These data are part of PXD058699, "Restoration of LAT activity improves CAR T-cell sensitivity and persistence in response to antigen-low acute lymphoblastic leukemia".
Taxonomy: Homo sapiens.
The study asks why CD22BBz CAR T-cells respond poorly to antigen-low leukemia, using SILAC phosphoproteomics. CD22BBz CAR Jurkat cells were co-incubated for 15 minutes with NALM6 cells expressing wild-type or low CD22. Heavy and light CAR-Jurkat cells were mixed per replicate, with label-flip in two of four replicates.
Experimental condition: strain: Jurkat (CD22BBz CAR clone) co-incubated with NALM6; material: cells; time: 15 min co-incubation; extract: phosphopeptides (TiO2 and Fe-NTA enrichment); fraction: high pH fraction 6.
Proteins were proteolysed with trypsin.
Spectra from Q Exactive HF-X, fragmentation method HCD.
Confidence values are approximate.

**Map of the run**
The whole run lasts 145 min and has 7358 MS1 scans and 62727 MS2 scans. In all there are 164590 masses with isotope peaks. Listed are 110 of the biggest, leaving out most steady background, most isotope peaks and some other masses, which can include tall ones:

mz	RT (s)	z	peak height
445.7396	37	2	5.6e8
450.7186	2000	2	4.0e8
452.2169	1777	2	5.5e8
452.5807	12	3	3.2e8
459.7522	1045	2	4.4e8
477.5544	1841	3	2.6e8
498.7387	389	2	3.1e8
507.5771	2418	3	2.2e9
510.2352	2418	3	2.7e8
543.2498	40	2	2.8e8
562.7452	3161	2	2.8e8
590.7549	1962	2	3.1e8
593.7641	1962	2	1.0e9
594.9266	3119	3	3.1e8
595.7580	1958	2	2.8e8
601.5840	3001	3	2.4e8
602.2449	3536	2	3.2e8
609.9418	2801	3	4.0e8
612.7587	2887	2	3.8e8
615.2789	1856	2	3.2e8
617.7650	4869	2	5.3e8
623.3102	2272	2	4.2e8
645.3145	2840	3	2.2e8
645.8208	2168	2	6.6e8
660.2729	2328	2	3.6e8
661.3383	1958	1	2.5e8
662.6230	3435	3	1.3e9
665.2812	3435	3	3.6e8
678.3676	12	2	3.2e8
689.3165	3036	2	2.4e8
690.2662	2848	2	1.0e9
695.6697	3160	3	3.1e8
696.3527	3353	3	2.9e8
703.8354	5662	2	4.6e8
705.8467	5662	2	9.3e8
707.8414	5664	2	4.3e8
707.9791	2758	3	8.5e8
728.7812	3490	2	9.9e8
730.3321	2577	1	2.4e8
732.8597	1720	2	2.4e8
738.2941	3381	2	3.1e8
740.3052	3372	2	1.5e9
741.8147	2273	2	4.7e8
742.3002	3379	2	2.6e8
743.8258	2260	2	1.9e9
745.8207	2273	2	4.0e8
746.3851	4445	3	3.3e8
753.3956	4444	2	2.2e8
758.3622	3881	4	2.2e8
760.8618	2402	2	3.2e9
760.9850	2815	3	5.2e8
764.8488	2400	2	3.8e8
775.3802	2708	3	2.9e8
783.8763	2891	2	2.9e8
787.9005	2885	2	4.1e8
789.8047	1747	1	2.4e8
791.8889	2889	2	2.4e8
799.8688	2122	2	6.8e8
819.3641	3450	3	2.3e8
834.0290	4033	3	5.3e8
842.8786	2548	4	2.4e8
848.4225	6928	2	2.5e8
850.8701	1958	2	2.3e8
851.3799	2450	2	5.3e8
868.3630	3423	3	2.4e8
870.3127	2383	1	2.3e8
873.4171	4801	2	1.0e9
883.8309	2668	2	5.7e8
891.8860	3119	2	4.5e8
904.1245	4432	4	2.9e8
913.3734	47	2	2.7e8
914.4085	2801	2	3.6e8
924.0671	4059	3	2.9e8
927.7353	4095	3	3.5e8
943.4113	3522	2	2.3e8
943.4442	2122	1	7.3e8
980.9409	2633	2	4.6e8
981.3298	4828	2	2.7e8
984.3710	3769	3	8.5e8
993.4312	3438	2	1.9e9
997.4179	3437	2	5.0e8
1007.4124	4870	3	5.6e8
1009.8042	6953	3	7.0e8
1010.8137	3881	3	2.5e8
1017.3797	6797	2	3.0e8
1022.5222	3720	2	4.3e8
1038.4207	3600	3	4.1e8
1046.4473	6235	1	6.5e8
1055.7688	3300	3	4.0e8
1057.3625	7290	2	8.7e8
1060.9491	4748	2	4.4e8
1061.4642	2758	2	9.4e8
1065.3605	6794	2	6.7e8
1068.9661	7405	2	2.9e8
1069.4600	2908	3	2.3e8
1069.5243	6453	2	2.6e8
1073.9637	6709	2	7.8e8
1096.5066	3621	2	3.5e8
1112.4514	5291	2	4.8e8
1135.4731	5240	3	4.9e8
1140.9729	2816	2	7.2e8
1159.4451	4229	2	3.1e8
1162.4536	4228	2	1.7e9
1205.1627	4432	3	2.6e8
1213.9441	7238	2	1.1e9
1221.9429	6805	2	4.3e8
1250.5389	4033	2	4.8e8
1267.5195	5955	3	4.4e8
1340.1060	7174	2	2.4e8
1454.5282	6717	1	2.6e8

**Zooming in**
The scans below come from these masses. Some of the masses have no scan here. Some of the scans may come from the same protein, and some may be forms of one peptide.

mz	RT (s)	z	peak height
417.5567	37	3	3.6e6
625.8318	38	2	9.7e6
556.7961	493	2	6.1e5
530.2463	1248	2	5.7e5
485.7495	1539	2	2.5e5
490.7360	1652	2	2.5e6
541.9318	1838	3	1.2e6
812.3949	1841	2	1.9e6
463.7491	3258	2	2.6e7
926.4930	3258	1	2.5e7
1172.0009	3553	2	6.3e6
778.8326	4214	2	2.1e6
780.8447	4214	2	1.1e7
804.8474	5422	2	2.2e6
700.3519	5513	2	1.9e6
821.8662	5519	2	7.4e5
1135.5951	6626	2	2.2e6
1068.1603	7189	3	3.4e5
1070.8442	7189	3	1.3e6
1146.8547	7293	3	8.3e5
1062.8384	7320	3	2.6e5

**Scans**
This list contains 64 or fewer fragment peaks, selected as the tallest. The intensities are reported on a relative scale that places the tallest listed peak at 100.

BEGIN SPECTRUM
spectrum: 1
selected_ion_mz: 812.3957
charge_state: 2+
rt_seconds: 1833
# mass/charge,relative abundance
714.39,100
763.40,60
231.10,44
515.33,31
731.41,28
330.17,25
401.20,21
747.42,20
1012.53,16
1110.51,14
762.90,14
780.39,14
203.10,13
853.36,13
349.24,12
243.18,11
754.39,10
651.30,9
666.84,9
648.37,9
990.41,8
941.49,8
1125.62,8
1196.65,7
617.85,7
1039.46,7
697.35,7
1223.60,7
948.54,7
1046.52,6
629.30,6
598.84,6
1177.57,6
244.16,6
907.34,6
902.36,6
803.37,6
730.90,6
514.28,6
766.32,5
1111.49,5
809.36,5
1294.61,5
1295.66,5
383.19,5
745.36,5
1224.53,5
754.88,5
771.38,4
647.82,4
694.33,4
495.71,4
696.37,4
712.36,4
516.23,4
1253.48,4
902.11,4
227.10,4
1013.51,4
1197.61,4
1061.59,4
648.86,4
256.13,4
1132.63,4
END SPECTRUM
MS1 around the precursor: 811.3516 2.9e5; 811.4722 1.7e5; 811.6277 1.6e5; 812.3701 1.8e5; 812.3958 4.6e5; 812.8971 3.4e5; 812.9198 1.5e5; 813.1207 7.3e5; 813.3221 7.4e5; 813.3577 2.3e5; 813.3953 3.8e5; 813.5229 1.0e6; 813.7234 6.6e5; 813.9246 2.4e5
Putative peptide: TEVALAK(+4.03)DM(+15.99)ES(+79.97)PTK(+4.03) 98%
Peak assignments: 349.24 y3, 516.23 y4, 907.34 y7, 1039.46 y8, 1110.51 y9, 1223.60 y10, 1294.61 y11, 647.82 y11++, 697.35 y12++, 231.10 b2, 330.17 b3, 401.20 b4, 514.28 b5, 694.33 y6-H3PO4, 809.36 y7-H3PO4, 941.49 y8-H3PO4, 1012.53 y9-H3PO4, 1125.62 y10-H3PO4, 1196.65 y11-H3PO4, 648.37 y12-H3PO4++, 383.19 b4-H2O, 1177.57 b11-H3PO4, 203.10 a2, 763.40 prec-H3PO4++, 780.39 prec-CH4SO++

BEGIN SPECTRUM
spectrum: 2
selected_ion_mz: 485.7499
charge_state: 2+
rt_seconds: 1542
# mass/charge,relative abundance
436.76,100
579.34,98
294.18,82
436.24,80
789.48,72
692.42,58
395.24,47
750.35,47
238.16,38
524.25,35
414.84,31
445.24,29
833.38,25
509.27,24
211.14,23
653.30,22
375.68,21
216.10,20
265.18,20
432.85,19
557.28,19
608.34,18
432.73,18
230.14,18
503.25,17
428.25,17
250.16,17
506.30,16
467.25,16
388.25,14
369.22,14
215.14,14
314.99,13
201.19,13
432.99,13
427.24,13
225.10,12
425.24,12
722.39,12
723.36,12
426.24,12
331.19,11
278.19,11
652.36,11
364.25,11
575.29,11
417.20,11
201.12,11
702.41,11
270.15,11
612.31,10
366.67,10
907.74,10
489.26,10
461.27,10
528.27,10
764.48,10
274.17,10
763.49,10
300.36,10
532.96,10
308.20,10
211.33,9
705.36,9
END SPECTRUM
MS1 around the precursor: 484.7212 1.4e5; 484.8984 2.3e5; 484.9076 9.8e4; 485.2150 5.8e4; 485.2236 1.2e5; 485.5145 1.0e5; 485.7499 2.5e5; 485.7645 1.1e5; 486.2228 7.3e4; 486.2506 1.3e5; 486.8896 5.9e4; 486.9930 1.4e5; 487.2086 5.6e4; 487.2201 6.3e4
Putative peptide: T(+79.97)PLSQVNK(+4.03) 99%
Peak assignments: 265.18 y2, 364.25 y3, 579.34 y5, 692.42 y6, 789.48 y7, 395.24 y7++, 294.18 b3-H3PO4, 509.27 b5-H3PO4, 608.34 b6-H3PO4, 722.39 b7-H3PO4, 436.76 prec-H3PO4++, 426.24 internal PLSQ, 428.25 internal LSQV

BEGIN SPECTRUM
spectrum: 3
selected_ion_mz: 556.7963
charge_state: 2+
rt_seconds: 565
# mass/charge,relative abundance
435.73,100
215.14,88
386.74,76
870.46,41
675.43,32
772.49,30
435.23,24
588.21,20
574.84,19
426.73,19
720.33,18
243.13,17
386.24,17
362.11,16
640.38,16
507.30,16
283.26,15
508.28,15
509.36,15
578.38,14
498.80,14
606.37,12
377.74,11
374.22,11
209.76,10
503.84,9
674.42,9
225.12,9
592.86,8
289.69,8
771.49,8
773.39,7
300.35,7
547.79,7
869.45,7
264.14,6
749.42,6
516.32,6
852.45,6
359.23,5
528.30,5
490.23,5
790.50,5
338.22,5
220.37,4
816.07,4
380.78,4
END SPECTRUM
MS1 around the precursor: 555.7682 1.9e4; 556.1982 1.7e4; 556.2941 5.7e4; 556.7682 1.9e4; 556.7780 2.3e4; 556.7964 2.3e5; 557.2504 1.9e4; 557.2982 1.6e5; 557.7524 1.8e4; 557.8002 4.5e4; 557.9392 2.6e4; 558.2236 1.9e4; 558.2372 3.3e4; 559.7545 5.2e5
Putative peptide: ELPPS(+79.97)PEK(+4.03)K(+4.03) 99%
Peak assignments: 283.26 y2, 509.36 y4, 870.46 y7, 435.73 y7++, 243.13 b2, 578.38 y5-H3PO4, 289.69 y5-H3PO4++, 675.43 y6-H3PO4, 338.22 y6-H3PO4++, 772.49 y7-H3PO4, 852.45 y7-H2O, 386.74 y7-H3PO4++, 426.73 y7-H2O++, 225.12 b2-H2O, 215.14 a2, 547.79 prec-H2O++, 362.11 internal PPS(+79.97), 588.21 internal PPS(+79.97)PE, 720.33 internal PPS(+79.97)PEK(+4.03)

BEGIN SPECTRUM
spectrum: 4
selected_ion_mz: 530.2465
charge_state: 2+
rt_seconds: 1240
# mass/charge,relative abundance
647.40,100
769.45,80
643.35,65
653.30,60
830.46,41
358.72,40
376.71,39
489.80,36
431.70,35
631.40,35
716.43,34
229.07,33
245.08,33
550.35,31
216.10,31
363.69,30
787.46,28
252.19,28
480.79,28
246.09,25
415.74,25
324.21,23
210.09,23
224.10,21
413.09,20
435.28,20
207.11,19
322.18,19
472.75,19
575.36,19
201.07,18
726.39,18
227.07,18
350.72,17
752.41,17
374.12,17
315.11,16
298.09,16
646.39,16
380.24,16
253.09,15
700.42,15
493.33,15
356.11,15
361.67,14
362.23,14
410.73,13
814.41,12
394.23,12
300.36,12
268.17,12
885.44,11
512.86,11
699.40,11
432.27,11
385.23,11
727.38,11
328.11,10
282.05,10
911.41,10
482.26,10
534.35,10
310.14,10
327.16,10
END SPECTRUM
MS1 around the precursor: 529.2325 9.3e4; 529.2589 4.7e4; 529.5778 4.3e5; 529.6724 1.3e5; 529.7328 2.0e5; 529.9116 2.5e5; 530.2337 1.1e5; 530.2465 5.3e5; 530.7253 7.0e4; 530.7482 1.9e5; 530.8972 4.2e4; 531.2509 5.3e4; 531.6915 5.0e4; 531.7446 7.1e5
Putative peptide: MNS(+79.97)PGLQTK(+4.03) 99%
Peak assignments: 252.19 y2, 380.24 y3, 493.33 y4, 550.35 y5, 647.40 y6, 324.21 y6++, 814.41 y7, 246.09 b2, 413.09 b3, 362.23 y3-H2O, 716.43 y7-H3PO4, 358.72 y7-H3PO4++, 830.46 y8-H3PO4, 911.41 y8-NH3, 415.74 y8-H3PO4++, 229.07 b2-NH3, 315.11 b3-H3PO4, 268.17 internal PGL

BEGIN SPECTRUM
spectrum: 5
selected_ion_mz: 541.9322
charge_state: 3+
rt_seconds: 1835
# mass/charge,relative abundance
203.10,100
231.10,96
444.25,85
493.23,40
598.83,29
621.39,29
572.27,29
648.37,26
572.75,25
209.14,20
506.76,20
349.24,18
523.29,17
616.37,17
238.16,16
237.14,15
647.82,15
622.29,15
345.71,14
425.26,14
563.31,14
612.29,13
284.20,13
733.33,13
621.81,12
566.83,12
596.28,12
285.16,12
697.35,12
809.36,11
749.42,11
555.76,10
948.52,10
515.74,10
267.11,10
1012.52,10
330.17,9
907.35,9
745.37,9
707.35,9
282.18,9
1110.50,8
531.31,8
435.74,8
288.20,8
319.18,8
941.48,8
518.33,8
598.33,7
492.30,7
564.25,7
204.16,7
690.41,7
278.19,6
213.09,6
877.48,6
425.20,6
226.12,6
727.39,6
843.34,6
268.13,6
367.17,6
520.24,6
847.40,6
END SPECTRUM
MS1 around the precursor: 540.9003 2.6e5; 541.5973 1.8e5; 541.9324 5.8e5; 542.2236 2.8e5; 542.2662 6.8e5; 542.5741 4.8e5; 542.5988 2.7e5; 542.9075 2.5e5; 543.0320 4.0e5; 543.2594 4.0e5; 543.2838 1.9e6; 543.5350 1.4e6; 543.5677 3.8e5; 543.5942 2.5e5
Same neutral mass as scan 1, in a different charge state and at about the same time. The peaks in common include scan 1's b2, b3, y3, y7, y9, y11++ and y12++.
Putative peptide: TEVALAK(+4.03)DM(+15.99)ES(+79.97)PTK(+4.03) 99%
Peak assignments: 349.24 y3, 907.35 y7, 520.24 y8++, 1110.50 y9, 555.76 y9++, 612.29 y10++, 647.82 y11++, 697.35 y12++, 231.10 b2, 330.17 b3, 809.36 y7-H3PO4, 843.34 y7-CH4SO, 941.48 y8-H3PO4, 1012.52 y9-H3PO4, 506.76 y9-H3PO4++, 563.31 y10-H3PO4++, 598.83 y11-H3PO4++, 648.37 y12-H3PO4++, 213.09 b2-H2O, 203.10 a2, 204.16 internal AK(+4.03), 284.20 internal VAL

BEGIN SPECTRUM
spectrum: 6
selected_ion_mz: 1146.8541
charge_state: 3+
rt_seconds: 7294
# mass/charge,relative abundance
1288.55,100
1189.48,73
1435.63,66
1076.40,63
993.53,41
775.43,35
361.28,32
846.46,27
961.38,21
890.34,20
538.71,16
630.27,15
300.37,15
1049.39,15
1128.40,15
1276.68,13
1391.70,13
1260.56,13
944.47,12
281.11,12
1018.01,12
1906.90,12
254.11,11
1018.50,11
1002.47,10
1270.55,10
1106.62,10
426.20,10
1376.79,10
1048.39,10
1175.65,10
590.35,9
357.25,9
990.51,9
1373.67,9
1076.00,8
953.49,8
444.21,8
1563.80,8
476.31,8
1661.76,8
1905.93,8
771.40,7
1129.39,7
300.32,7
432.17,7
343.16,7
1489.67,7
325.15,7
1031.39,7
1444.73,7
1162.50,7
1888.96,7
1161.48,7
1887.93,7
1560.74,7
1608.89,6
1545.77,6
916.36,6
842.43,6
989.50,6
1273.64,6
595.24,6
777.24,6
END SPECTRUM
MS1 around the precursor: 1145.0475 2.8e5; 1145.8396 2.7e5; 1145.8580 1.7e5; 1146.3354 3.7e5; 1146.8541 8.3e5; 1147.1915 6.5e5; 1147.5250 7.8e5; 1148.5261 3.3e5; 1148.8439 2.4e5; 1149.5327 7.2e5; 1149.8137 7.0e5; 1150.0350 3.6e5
Putative peptide: MYHDDDLADLVFPSSATADTS(+79.97)IFAGQNDPLK(+4.03) 90%; or MYHDDDLADLVFPSSATADT(+79.97)SIFAGQNDPLK(+4.03) 10%
Peak assignments, assuming the first: 361.28 y3, 476.31 y4, 590.35 y5, 775.43 y7, 846.46 y8, 993.53 y9, 1106.62 y10, 1273.64 y11, 1489.67 y13, 1560.74 y14, 1661.76 y15, 1906.90 y18, 1002.47 y19++, 1076.00 y20++, 432.17 b3, 777.24 b6, 890.34 b7, 961.38 b8, 1076.40 b9, 538.71 b9++, 1189.48 b10, 595.24 b10++, 1288.55 b11, 1435.63 b12, 1175.65 y11-H3PO4, 1276.68 y12-H3PO4, 1391.70 y13-H3PO4, 1563.80 y15-H3PO4, 1905.93 y19-H3PO4, 953.49 y19-H3PO4++, 1270.55 b11-H2O, 1260.56 a11, 343.16 internal PSSA, 444.21 internal PSSAT

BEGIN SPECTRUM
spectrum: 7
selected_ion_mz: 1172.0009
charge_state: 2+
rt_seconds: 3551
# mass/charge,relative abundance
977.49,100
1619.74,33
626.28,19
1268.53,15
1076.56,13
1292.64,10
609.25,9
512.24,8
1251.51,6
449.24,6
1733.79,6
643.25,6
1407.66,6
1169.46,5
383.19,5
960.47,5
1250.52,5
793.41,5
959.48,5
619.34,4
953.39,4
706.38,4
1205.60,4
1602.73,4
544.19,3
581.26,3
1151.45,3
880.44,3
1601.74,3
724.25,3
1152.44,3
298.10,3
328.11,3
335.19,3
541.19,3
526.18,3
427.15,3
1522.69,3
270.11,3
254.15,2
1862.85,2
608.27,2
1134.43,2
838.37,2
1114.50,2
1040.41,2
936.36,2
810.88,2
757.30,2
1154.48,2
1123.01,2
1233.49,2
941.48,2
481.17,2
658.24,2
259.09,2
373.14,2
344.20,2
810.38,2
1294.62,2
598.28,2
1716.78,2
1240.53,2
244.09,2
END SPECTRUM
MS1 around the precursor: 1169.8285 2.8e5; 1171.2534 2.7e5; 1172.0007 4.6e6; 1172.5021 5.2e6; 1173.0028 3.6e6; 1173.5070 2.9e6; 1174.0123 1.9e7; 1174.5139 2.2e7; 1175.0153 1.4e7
Putative peptide: LS(+79.97)AEENPDDSEVPSSSGINSTK 99%
Peak assignments: 335.19 y3, 449.24 y4, 619.34 y6, 706.38 y7, 793.41 y8, 880.44 y9, 977.49 y10, 1076.56 y11, 1205.60 y12, 1292.64 y13, 1407.66 y14, 1522.69 y15, 1619.74 y16, 810.38 y16++, 1733.79 y17, 1862.85 y18, 481.17 b4, 959.48 y10-H2O, 960.47 y10-NH3, 1601.74 y16-H2O, 1602.73 y16-NH3, 1716.78 y17-NH3, 254.15 b3-H3PO4, 383.19 b4-H3PO4, 512.24 b5-H3PO4, 626.28 b6-H3PO4, 838.37 b8-H3PO4, 953.39 b9-H3PO4, 1040.41 b10-H3PO4, 1169.46 b11-H3PO4, 1268.53 b12-H3PO4, 1123.01 prec-H3PO4++, 244.09 internal EN, 259.09 internal EE, 328.11 internal PDD, 373.14 internal EEN, 544.19 internal PDDSE, 643.25 internal PDDSEV, 810.88 y16++ isotope

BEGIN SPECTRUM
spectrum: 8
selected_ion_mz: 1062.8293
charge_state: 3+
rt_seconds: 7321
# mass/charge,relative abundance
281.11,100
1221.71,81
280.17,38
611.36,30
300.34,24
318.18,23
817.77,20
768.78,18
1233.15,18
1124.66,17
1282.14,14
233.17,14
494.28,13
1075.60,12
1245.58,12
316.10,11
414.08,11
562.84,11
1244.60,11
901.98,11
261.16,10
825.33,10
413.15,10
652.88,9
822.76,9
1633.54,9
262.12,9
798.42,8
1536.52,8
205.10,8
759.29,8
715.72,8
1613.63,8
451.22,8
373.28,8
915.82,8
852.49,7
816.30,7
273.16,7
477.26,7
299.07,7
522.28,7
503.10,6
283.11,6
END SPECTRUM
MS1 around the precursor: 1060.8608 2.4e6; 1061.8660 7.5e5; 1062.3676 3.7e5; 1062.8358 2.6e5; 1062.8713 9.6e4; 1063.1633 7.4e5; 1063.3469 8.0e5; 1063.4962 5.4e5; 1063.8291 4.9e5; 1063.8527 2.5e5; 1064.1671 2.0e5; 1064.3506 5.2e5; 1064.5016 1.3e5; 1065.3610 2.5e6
Putative peptide: DMS(+79.97)PLSETEMALGKDVT(+79.97)PPPETEVVLIK 85%
Peak assignments: 373.28 y3, 1124.66 y10, 562.84 y10++, 1221.71 y11, 611.36 y11++, 1282.14 y23++, 414.08 b3, 652.88 y12-H3PO4++, 852.49 y16-H3PO4++, 1233.15 y23-H3PO4++, 316.10 b3-H3PO4, 413.15 b4-H3PO4

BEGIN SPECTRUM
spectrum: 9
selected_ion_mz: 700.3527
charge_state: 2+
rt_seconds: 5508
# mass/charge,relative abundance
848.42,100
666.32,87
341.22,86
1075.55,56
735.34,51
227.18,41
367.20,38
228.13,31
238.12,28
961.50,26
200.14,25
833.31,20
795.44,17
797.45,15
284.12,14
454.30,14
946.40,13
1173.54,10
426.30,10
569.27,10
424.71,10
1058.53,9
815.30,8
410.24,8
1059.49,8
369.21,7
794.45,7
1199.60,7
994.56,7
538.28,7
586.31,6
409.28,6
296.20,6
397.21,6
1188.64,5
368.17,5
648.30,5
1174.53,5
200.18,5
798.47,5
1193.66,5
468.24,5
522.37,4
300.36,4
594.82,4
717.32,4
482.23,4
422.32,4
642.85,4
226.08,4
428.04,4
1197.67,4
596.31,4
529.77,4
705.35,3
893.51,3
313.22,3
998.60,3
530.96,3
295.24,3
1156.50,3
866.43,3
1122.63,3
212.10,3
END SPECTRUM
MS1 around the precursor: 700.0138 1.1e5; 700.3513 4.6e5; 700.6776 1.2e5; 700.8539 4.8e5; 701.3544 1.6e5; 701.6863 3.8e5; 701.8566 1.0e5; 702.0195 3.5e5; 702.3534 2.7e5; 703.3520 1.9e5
Putative peptide: ILNLLS(+79.97)PSDGER(+6.02) 99%
Peak assignments: 367.20 y3, 482.23 y4, 569.27 y5, 666.32 y6, 833.31 y7, 946.40 y8, 1059.49 y9, 1173.54 y10, 227.18 b2, 341.22 b3, 454.30 b4, 648.30 y6-H2O, 735.34 y7-H3PO4, 815.30 y7-H2O, 368.17 y7-H3PO4++, 848.42 y8-H3PO4, 424.71 y8-H3PO4++, 961.50 y9-H3PO4, 1075.55 y10-H3PO4, 1156.50 y10-NH3, 538.28 y10-H3PO4++, 1188.64 y11-H3PO4, 594.82 y11-H3PO4++, 313.22 a3, 200.14 internal LN-CO, 228.13 internal LN

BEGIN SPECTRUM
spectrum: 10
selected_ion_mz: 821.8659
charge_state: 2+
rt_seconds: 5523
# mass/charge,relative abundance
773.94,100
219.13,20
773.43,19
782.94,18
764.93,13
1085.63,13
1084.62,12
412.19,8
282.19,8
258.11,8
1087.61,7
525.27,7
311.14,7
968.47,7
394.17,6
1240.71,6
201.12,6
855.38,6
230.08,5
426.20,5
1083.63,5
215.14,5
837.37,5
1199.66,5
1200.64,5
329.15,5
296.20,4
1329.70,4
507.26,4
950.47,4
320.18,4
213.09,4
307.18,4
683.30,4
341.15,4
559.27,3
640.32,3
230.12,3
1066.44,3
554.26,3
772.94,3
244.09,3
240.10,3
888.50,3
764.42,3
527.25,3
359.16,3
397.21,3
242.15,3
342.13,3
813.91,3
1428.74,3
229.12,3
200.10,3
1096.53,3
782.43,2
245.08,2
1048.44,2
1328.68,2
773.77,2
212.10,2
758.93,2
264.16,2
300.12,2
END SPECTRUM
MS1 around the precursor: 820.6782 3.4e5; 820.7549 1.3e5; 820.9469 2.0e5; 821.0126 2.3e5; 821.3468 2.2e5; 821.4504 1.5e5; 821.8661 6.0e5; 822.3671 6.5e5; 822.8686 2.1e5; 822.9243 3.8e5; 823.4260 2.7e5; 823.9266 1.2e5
Putative peptide: EAQTLDS(+79.97)QIQETSI 65%; or EAQT(+79.97)LDSQIQETSI 20%
Peak assignments, assuming the first: 219.13 y2, 320.18 y3, 329.15 b3, 1066.44 b9, 201.12 y2-H2O, 559.27 y5-H2O, 311.14 b3-H2O, 412.19 b4-H2O, 525.27 b5-H2O, 855.38 b8-H3PO4, 968.47 b9-H3PO4, 1048.44 b9-H2O, 1096.53 b10-H3PO4

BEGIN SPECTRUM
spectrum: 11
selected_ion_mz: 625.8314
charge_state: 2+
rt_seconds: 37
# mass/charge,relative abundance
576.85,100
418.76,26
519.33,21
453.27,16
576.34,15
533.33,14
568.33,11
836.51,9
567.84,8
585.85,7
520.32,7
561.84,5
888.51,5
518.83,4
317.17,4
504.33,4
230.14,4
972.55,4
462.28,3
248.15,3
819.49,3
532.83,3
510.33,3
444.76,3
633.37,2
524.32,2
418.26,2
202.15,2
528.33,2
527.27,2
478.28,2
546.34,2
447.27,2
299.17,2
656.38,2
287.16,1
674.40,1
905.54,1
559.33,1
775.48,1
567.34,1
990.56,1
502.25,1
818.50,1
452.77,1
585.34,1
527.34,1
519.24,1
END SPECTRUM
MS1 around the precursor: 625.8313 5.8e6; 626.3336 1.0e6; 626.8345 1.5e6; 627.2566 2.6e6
Putative peptide: DK(+4.03)S(+79.97)PGR(+6.02)PLER(+6.02) 90%
Peak assignments: 520.32 y4, 836.51 y7, 418.76 y7++, 248.15 b2, 818.50 y7-H2O, 819.49 y7-NH3, 905.54 y8-H3PO4, 453.27 y8-H3PO4++, 519.33 y9-H3PO4++, 230.14 b2-H2O, 317.17 b3-H3PO4, 633.37 b6-H3PO4, 972.55 b9-H3PO4, 576.85 prec-H3PO4++, 527.34 internal PGR(+6.02)PL, 656.38 internal PGR(+6.02)PLE

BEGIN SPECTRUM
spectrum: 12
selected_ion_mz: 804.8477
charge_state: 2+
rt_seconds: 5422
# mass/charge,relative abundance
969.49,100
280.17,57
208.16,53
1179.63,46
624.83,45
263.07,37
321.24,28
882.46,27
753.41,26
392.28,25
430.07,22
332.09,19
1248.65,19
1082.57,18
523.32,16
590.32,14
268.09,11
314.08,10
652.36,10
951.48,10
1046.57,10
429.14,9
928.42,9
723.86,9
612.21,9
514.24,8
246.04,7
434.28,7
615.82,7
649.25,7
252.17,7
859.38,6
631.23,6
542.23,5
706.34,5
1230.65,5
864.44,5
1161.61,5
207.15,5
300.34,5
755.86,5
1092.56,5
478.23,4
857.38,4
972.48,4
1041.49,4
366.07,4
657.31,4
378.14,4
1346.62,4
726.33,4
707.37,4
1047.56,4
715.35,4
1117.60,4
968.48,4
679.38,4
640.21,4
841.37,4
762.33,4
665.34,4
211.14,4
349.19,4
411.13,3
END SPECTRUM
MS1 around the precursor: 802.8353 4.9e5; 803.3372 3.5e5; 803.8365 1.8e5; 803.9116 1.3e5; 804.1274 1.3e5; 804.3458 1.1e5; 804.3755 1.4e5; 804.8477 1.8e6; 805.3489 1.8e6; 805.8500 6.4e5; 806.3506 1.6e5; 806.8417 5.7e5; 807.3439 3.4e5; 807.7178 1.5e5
Putative peptide: DM(+15.99)S(+79.97)PLSETEMALGK(+4.03) 99%
Peak assignments: 208.16 y2, 321.24 y3, 392.28 y4, 523.32 y5, 652.36 y6, 753.41 y7, 882.46 y8, 969.49 y9, 1082.57 y10, 1179.63 y11, 590.32 y11++, 1346.62 y12, 263.07 b2, 430.07 b3, 640.21 b5, 864.44 y8-H2O, 951.48 y9-H2O, 1161.61 y11-H2O, 1248.65 y12-H3PO4, 624.83 y12-H3PO4++, 332.09 b3-H3PO4, 366.07 b3-CH4SO, 429.14 b4-H3PO4, 542.23 b5-H3PO4, 612.21 a5, 755.86 prec-H3PO4++, 211.14 internal PL, 378.14 internal S(+79.97)PL, 657.31 internal PLSETE

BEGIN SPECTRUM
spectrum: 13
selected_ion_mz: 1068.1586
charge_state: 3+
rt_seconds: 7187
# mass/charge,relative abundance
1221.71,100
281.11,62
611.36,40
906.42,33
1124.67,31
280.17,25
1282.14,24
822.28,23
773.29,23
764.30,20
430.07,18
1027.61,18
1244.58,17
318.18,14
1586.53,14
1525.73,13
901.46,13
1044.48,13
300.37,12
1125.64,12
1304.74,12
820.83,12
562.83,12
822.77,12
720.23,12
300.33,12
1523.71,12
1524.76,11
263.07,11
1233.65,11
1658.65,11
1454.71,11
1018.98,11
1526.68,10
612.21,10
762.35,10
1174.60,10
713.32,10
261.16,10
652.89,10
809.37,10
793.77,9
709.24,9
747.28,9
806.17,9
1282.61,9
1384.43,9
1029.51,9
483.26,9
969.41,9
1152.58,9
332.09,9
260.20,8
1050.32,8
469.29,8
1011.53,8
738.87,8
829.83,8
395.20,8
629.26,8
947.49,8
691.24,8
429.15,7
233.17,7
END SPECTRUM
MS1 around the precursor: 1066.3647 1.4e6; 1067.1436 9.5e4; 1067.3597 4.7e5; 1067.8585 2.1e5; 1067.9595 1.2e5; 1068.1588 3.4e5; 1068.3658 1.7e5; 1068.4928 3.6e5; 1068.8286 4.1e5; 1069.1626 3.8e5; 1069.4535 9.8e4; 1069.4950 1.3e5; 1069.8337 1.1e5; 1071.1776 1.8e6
Compared with scan 8, this peptide measures about 15.99 Da heavier. The peaks in common include that scan's y10, y10++, y11, y11++ and y23++. Shifted by that mass: scan 8's b3 to 430.07.
Putative peptide: DM(+15.99)S(+79.97)PLSETEMALGKDVT(+79.97)PPPETEVVLIK 80%; or DM(+15.99)S(+79.97)PLSET(+79.97)EMALGKDVTPPPETEVVLIK 5%
Peak assignments, assuming the first: 260.20 y2, 1027.61 y9, 1124.67 y10, 562.83 y10++, 1221.71 y11, 611.36 y11++, 901.46 y16++, 1282.14 y23++, 263.07 b2, 430.07 b3, 1304.74 y12-H3PO4, 652.89 y12-H3PO4++, 332.09 b3-H3PO4, 629.26 b6-H3PO4, 709.24 b6-H2O

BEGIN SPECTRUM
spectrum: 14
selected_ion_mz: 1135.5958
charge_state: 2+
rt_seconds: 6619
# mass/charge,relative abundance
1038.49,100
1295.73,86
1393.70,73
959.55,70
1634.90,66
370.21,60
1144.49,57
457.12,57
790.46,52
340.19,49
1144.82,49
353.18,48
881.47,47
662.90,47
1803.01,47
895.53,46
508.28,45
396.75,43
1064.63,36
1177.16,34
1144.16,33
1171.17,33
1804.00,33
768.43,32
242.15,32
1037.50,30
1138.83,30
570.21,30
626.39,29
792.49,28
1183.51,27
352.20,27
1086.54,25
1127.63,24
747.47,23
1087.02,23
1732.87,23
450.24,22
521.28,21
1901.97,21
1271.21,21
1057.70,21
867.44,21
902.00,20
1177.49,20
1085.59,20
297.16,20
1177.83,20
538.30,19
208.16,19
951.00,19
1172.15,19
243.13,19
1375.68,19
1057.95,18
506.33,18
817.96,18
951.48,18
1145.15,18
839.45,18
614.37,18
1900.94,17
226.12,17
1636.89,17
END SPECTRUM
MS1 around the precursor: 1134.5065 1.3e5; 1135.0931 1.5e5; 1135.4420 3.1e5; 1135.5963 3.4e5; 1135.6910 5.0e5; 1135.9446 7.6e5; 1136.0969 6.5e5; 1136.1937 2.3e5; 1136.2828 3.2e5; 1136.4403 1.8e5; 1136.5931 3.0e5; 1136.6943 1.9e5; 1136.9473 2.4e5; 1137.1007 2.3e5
Putative peptide: QLQPAPLEPLGS(+79.97)PDAGLGAAVGK(+4.03) 90%
Peak assignments: 208.16 y2, 506.33 y6, 747.47 y9, 959.55 y11, 1393.70 y15, 1732.87 y18, 951.00 y20++, 242.15 b2, 370.21 b3, 538.30 b5, 1085.59 y13-H3PO4, 1295.73 y15-H3PO4, 1375.68 y15-H2O, 1634.90 y18-H3PO4, 817.96 y18-H3PO4++, 1803.01 y20-H3PO4, 902.00 y20-H3PO4++, 352.20 b3-H2O, 353.18 b3-NH3, 450.24 b4-NH3, 521.28 b5-NH3, 1127.63 b11-NH3, 297.16 internal QPA, 340.19 internal PLE, 508.28 internal PAPLE

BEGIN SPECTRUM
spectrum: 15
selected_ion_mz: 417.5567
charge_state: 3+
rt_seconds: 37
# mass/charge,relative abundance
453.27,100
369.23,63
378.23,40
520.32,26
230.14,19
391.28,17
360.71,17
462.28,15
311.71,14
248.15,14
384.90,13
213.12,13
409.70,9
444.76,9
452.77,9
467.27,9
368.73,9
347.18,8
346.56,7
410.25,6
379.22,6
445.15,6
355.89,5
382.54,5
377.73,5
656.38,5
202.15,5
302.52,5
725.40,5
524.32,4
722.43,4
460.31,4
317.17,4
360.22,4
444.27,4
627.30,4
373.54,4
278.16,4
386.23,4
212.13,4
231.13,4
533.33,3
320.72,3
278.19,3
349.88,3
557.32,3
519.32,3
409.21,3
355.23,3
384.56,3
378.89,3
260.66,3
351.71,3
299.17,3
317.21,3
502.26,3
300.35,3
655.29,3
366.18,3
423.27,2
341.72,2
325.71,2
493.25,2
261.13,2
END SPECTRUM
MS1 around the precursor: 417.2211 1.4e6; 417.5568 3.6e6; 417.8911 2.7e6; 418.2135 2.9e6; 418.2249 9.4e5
Putative peptide: DK(+4.03)S(+79.97)PGR(+6.02)PLER(+6.02) 90%
Peak assignments: 423.27 y3, 520.32 y4, 260.66 y4++, 341.72 y5++, 502.26 y8++, 248.15 b2, 366.18 b6++, 722.43 y6-NH3, 410.25 y7-NH3++, 453.27 y8-H3PO4++, 493.25 y8-H2O++, 230.14 b2-H2O, 231.13 b2-NH3, 384.90 prec-H3PO4+++, 317.21 internal PGR(+6.02), 656.38 internal PGR(+6.02)PLE

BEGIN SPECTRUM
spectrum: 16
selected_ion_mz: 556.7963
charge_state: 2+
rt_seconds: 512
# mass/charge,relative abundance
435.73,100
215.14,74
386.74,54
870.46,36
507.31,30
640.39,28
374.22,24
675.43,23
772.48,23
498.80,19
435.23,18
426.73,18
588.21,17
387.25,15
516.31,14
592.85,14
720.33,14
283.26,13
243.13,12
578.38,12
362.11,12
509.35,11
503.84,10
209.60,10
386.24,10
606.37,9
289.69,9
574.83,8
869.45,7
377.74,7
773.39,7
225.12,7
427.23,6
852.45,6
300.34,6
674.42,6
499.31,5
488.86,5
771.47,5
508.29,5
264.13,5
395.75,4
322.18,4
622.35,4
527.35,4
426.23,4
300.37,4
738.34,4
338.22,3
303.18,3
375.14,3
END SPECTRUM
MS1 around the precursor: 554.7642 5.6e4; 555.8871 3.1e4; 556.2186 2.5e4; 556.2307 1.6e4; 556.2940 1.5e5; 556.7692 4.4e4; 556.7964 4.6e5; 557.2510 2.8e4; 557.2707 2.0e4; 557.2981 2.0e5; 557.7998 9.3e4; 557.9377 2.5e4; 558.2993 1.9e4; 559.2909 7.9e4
Same precursor as scan 3. The peaks in common include that scan's b2, y2, y4, y7 and y7++.
Putative peptide: ELPPS(+79.97)PEK(+4.03)K(+4.03) 99%
Peak assignments: 283.26 y2, 509.35 y4, 870.46 y7, 435.73 y7++, 243.13 b2, 578.38 y5-H3PO4, 289.69 y5-H3PO4++, 675.43 y6-H3PO4, 338.22 y6-H3PO4++, 772.48 y7-H3PO4, 852.45 y7-H2O, 386.74 y7-H3PO4++, 426.73 y7-H2O++, 225.12 b2-H2O, 322.18 b3-H2O, 215.14 a2, 362.11 internal PPS(+79.97), 720.33 internal PPS(+79.97)PEK(+4.03)

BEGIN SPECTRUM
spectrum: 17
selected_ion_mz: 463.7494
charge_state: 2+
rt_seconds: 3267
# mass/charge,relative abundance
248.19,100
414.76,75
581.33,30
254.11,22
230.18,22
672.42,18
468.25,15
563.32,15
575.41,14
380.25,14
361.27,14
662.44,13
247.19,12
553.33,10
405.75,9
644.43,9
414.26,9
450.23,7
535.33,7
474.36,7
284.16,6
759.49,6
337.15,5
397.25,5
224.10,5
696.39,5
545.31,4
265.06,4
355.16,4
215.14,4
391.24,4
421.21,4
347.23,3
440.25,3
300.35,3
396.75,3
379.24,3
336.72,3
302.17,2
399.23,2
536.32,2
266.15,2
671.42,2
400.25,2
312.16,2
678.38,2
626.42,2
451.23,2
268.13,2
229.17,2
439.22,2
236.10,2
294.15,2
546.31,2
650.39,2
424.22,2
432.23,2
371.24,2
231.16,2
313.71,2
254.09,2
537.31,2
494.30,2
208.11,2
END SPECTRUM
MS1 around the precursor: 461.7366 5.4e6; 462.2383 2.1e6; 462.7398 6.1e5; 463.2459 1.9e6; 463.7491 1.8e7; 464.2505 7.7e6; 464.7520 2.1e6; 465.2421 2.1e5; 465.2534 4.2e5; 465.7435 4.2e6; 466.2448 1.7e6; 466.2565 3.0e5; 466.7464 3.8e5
Putative peptide: S(+79.97)PSTLLPK(+4.03) 99%
Peak assignments: 248.19 y2, 361.27 y3, 474.36 y4, 575.41 y5, 662.44 y6, 759.49 y7, 380.25 y7++, 265.06 b2, 230.18 y2-H2O, 231.16 y2-NH3, 644.43 y6-H2O, 371.24 y7-H2O++, 254.11 b3-H3PO4, 355.16 b4-H3PO4, 468.25 b5-H3PO4, 581.33 b6-H3PO4, 678.38 b7-H3PO4, 414.76 prec-H3PO4++, 215.14 internal TL, 284.16 internal STL-H2O, 302.17 internal STL, 399.23 internal PSTL

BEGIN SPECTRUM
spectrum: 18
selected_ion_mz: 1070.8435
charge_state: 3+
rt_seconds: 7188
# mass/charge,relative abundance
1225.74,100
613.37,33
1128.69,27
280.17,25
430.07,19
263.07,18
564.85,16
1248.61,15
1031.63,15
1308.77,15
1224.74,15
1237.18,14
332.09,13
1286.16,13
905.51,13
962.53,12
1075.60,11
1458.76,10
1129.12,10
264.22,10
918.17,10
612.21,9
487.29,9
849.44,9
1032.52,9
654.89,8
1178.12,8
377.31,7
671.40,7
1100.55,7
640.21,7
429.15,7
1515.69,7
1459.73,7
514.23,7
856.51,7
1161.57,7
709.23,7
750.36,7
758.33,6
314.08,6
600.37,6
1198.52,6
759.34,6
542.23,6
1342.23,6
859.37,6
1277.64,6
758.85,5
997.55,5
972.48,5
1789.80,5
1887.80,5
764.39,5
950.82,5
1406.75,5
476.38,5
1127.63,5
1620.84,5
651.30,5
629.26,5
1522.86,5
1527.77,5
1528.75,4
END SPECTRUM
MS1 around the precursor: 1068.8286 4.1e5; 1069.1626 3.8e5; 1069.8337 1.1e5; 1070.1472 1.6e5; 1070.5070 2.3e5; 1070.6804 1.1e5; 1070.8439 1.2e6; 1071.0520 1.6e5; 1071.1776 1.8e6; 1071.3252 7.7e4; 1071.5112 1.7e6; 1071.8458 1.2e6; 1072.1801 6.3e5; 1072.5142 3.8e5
Relative to scan 12, this peptide measures about 1601.83 Da heavier. The peaks in common include scan 12's b2, b3 and b5.
Putative peptide: DM(+15.99)S(+79.97)PLSETEMALGK(+4.03)DVT(+79.97)PPPETEVVLIK(+4.03) 99%
Peak assignments: 264.22 y2, 377.31 y3, 476.38 y4, 1031.63 y9, 1128.69 y10, 564.85 y10++, 1225.74 y11, 613.37 y11++, 1406.75 y12, 1620.84 y14, 905.51 y16++, 997.55 y18++, 1178.12 y21++, 1286.16 y23++, 263.07 b2, 430.07 b3, 640.21 b5, 1308.77 y12-H3PO4, 654.89 y12-H3PO4++, 1522.86 y14-H3PO4, 856.51 y16-H3PO4++, 1237.18 y23-H3PO4++, 1277.64 y23-NH3++, 1342.23 y25-H3PO4++, 332.09 b3-H3PO4, 429.15 b4-H3PO4, 542.23 b5-H3PO4, 629.26 b6-H3PO4, 709.23 b6-H2O, 1887.80 b17-H3PO4, 612.21 a5, 651.30 internal PPPETE

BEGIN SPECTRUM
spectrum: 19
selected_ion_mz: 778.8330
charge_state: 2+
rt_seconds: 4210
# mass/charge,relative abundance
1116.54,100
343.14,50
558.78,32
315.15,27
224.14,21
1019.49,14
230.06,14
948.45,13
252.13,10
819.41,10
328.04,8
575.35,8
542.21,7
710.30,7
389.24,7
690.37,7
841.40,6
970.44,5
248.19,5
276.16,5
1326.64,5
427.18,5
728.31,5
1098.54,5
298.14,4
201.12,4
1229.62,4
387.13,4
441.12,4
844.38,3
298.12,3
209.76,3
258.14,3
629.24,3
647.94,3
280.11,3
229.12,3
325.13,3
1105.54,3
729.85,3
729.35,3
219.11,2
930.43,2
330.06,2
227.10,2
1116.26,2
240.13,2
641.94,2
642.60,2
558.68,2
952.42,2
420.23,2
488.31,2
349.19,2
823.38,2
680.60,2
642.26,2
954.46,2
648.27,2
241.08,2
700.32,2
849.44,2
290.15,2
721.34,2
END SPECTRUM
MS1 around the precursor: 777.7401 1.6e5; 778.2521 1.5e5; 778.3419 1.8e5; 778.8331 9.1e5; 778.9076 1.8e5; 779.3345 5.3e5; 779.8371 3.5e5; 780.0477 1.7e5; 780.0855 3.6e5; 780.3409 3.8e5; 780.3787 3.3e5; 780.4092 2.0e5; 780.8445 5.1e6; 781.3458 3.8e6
Putative peptide: C(+57.02)S(+79.97)LPAEEDSVLEK 99%
Peak assignments: 276.16 y2, 389.24 y3, 488.31 y4, 575.35 y5, 690.37 y6, 819.41 y7, 948.45 y8, 1019.49 y9, 1116.54 y10, 558.78 y10++, 1229.62 y11, 328.04 b2, 441.12 b3, 258.14 y2-H2O, 1098.54 y10-H2O, 230.06 b2-H3PO4, 343.14 b3-H3PO4, 729.85 prec-H3PO4++, 298.14 internal PAE, 427.18 internal PAEE, 542.21 internal PAEED, 629.24 internal PAEEDS

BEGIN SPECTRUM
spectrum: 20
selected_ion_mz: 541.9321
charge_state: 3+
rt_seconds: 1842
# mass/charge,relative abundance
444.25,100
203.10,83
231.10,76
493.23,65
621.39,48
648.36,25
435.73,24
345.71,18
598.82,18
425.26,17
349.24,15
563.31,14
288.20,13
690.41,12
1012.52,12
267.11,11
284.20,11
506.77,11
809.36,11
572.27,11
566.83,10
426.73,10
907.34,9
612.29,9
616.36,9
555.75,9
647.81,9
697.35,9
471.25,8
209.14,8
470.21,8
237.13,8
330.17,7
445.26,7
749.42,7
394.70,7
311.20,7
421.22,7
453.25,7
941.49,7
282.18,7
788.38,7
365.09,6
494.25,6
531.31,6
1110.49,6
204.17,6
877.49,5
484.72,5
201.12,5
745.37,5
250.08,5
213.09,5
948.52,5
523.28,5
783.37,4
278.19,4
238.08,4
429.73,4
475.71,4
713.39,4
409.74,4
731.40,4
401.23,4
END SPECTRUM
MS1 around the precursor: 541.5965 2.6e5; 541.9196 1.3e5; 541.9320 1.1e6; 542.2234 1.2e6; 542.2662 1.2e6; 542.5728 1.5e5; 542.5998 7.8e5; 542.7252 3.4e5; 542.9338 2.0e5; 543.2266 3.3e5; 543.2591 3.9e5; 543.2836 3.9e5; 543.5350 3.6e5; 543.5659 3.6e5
Same precursor as scan 5 and at about the same time. Shared peaks include scan 5's b3, y3, y7, y9, y9++, y10++, y11++ and y12++.
Putative peptide: TEVALAK(+4.03)DM(+15.99)ES(+79.97)PTK(+4.03) 99%
Peak assignments: 349.24 y3, 907.34 y7, 1110.49 y9, 555.75 y9++, 612.29 y10++, 647.81 y11++, 697.35 y12++, 231.10 b2, 330.17 b3, 809.36 y7-H3PO4, 941.49 y8-H3PO4, 471.25 y8-H3PO4++, 1012.52 y9-H3PO4, 506.77 y9-H3PO4++, 563.31 y10-H3PO4++, 598.82 y11-H3PO4++, 648.36 y12-H3PO4++, 213.09 b2-H2O, 203.10 a2, 284.20 internal VAL

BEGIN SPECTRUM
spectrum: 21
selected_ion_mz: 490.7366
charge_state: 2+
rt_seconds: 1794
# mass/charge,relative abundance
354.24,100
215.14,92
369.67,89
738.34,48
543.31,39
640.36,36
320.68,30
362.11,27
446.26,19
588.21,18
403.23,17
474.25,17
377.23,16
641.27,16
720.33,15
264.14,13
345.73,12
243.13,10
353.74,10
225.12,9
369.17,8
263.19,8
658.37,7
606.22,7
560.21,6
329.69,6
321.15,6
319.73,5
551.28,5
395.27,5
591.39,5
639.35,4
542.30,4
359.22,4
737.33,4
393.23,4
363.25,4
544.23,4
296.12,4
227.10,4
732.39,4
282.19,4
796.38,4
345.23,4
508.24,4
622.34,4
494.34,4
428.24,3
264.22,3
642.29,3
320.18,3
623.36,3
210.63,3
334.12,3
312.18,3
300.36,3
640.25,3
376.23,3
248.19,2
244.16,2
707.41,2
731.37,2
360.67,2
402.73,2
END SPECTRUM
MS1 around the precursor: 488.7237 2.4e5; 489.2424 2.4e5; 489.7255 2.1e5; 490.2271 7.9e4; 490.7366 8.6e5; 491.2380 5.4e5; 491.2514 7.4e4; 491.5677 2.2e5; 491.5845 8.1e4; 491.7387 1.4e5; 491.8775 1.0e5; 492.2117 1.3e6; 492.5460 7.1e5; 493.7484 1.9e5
Relative to scan 3, the neutral mass is about 132.12 Da lighter. The peaks in common include that scan's b2. Moved by the same mass, divided by the ion's charge: that scan's y4 to 377.23 (y3 here), y7 to 738.34 (y6 here), y7++ to 369.67 (y6++ here).
Putative peptide: ELPPS(+79.97)PEK(+4.03) 99%
Peak assignments: 377.23 y3, 544.23 y4, 321.15 y5++, 738.34 y6, 369.67 y6++, 243.13 b2, 359.22 y3-H2O, 446.26 y4-H3PO4, 543.31 y5-H3PO4, 640.36 y6-H3PO4, 720.33 y6-H2O, 320.68 y6-H3PO4++, 360.67 y6-H2O++, 225.12 b2-H2O, 215.14 a2, 227.10 internal PE, 362.11 internal PPS(+79.97), 588.21 internal PPS(+79.97)PE

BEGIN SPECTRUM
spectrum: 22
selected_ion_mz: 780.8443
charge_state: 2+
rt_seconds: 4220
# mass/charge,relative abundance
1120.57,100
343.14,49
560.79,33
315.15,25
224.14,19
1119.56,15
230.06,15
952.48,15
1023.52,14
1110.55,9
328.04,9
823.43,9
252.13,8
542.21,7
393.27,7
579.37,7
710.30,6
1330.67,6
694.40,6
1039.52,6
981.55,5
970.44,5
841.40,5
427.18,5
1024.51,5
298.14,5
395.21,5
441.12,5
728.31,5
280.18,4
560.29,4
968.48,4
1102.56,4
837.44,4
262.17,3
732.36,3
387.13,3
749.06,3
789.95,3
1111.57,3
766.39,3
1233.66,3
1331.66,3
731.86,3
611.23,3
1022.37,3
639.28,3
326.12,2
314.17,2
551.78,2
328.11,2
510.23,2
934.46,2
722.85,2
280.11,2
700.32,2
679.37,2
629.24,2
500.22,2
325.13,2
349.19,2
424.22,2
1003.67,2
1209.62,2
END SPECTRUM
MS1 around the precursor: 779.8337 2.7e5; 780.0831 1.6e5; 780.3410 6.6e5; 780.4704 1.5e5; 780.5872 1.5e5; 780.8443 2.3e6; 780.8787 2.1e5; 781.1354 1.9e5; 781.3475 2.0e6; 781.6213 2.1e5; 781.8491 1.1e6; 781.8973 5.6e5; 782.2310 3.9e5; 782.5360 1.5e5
Against scan 19, the neutral mass is about 4.02 Da heavier. Recurring here: scan 19's b2 and b3. Shifted by that mass: scan 19's y2 to 280.18, y3 to 393.27, y5 to 579.37, y6 to 694.40, y7 to 823.43.
Putative peptide: C(+57.02)S(+79.97)LPAEEDSVLEK(+4.03) 99%
Peak assignments: 280.18 y2, 393.27 y3, 579.37 y5, 694.40 y6, 823.43 y7, 952.48 y8, 1023.52 y9, 1120.57 y10, 560.79 y10++, 1233.66 y11, 328.04 b2, 441.12 b3, 262.17 y2-H2O, 934.46 y8-H2O, 1102.56 y10-H2O, 551.78 y10-H2O++, 230.06 b2-H3PO4, 343.14 b3-H3PO4, 731.86 prec-H3PO4++, 298.14 internal PAE, 427.18 internal PAEE, 542.21 internal PAEED, 629.24 internal PAEEDS, 732.36 prec-H3PO4++ isotope

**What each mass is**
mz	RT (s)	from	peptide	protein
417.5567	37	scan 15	DK(+4.03)S(+79.97)PGR(+6.02)PLER(+6.02)	CIT
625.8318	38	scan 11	DK(+4.03)S(+79.97)PGR(+6.02)PLER(+6.02)	CIT
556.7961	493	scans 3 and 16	ELPPS(+79.97)PEK(+4.03)K(+4.03)	MAP4
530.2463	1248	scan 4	MNS(+79.97)PGLQTK(+4.03)	CIT
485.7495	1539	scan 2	T(+79.97)PLSQVNK(+4.03)	CIT
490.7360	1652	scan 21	ELPPS(+79.97)PEK(+4.03)	MAP4
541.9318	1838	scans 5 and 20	TEVALAK(+4.03)DM(+15.99)ES(+79.97)PTK(+4.03)	MAP4
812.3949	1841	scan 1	TEVALAK(+4.03)DM(+15.99)ES(+79.97)PTK(+4.03)	MAP4
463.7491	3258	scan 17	S(+79.97)PSTLLPK(+4.03)	MAP4
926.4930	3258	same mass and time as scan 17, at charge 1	S(+79.97)PSTLLPK(+4.03)	MAP4
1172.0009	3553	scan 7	LS(+79.97)AEENPDDSEVPSSSGINSTK	GTF3C3
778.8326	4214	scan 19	C(+57.02)S(+79.97)LPAEEDSVLEK	MAP4
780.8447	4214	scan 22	C(+57.02)S(+79.97)LPAEEDSVLEK(+4.03)	MAP4
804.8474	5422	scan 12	DM(+15.99)S(+79.97)PLSETEMALGK(+4.03)	MAP4
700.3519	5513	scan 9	ILNLLS(+79.97)PSDGER(+6.02)	GTF3C3
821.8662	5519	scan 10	EAQTLDS(+79.97)QIQETSI (site uncertain)	MAP4
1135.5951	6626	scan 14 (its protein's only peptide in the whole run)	QLQPAPLEPLGS(+79.97)PDAGLGAAVGK(+4.03)	SNX4 (rests on one peptide)
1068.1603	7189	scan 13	DM(+15.99)S(+79.97)PLSETEMALGKDVT(+79.97)PPPETEVVLIK (site uncertain)	MAP4
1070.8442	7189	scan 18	DM(+15.99)S(+79.97)PLSETEMALGK(+4.03)DVT(+79.97)PPPETEVVLIK(+4.03)	MAP4
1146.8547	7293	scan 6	MYHDDDLADLVFPSSATADTS(+79.97)IFAGQNDPLK(+4.03) (site uncertain)	MAP4
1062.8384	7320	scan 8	DMS(+79.97)PLSETEMALGKDVT(+79.97)PPPETEVVLIK	MAP4

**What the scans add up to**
- Scans 1, 3, 5, 6, 8, 10, 12, 13, 16, 17, 18, 19, 20, 21 and 22: 9 peptides of Microtubule-associated protein 4 (MAP4, P27816). These scans cover residues 143-173, 270-283, 505-532, 635-647, 692-700, 825-832 and 1139-1152 of its 1152 residues.
- Scans 2, 4, 11 and 15: 3 peptides of Citron Rho-interacting kinase (CIT, O14578). These scans cover residues 1430-1438, 1969-1978 and 2013-2020 of its 2027 residues.
- Scans 7 and 9: 2 peptides of General transcription factor 3C polypeptide 3 (GTF3C3, Q9Y5Q9). These scans cover residues 42-63 and 277-288 of its 886 residues.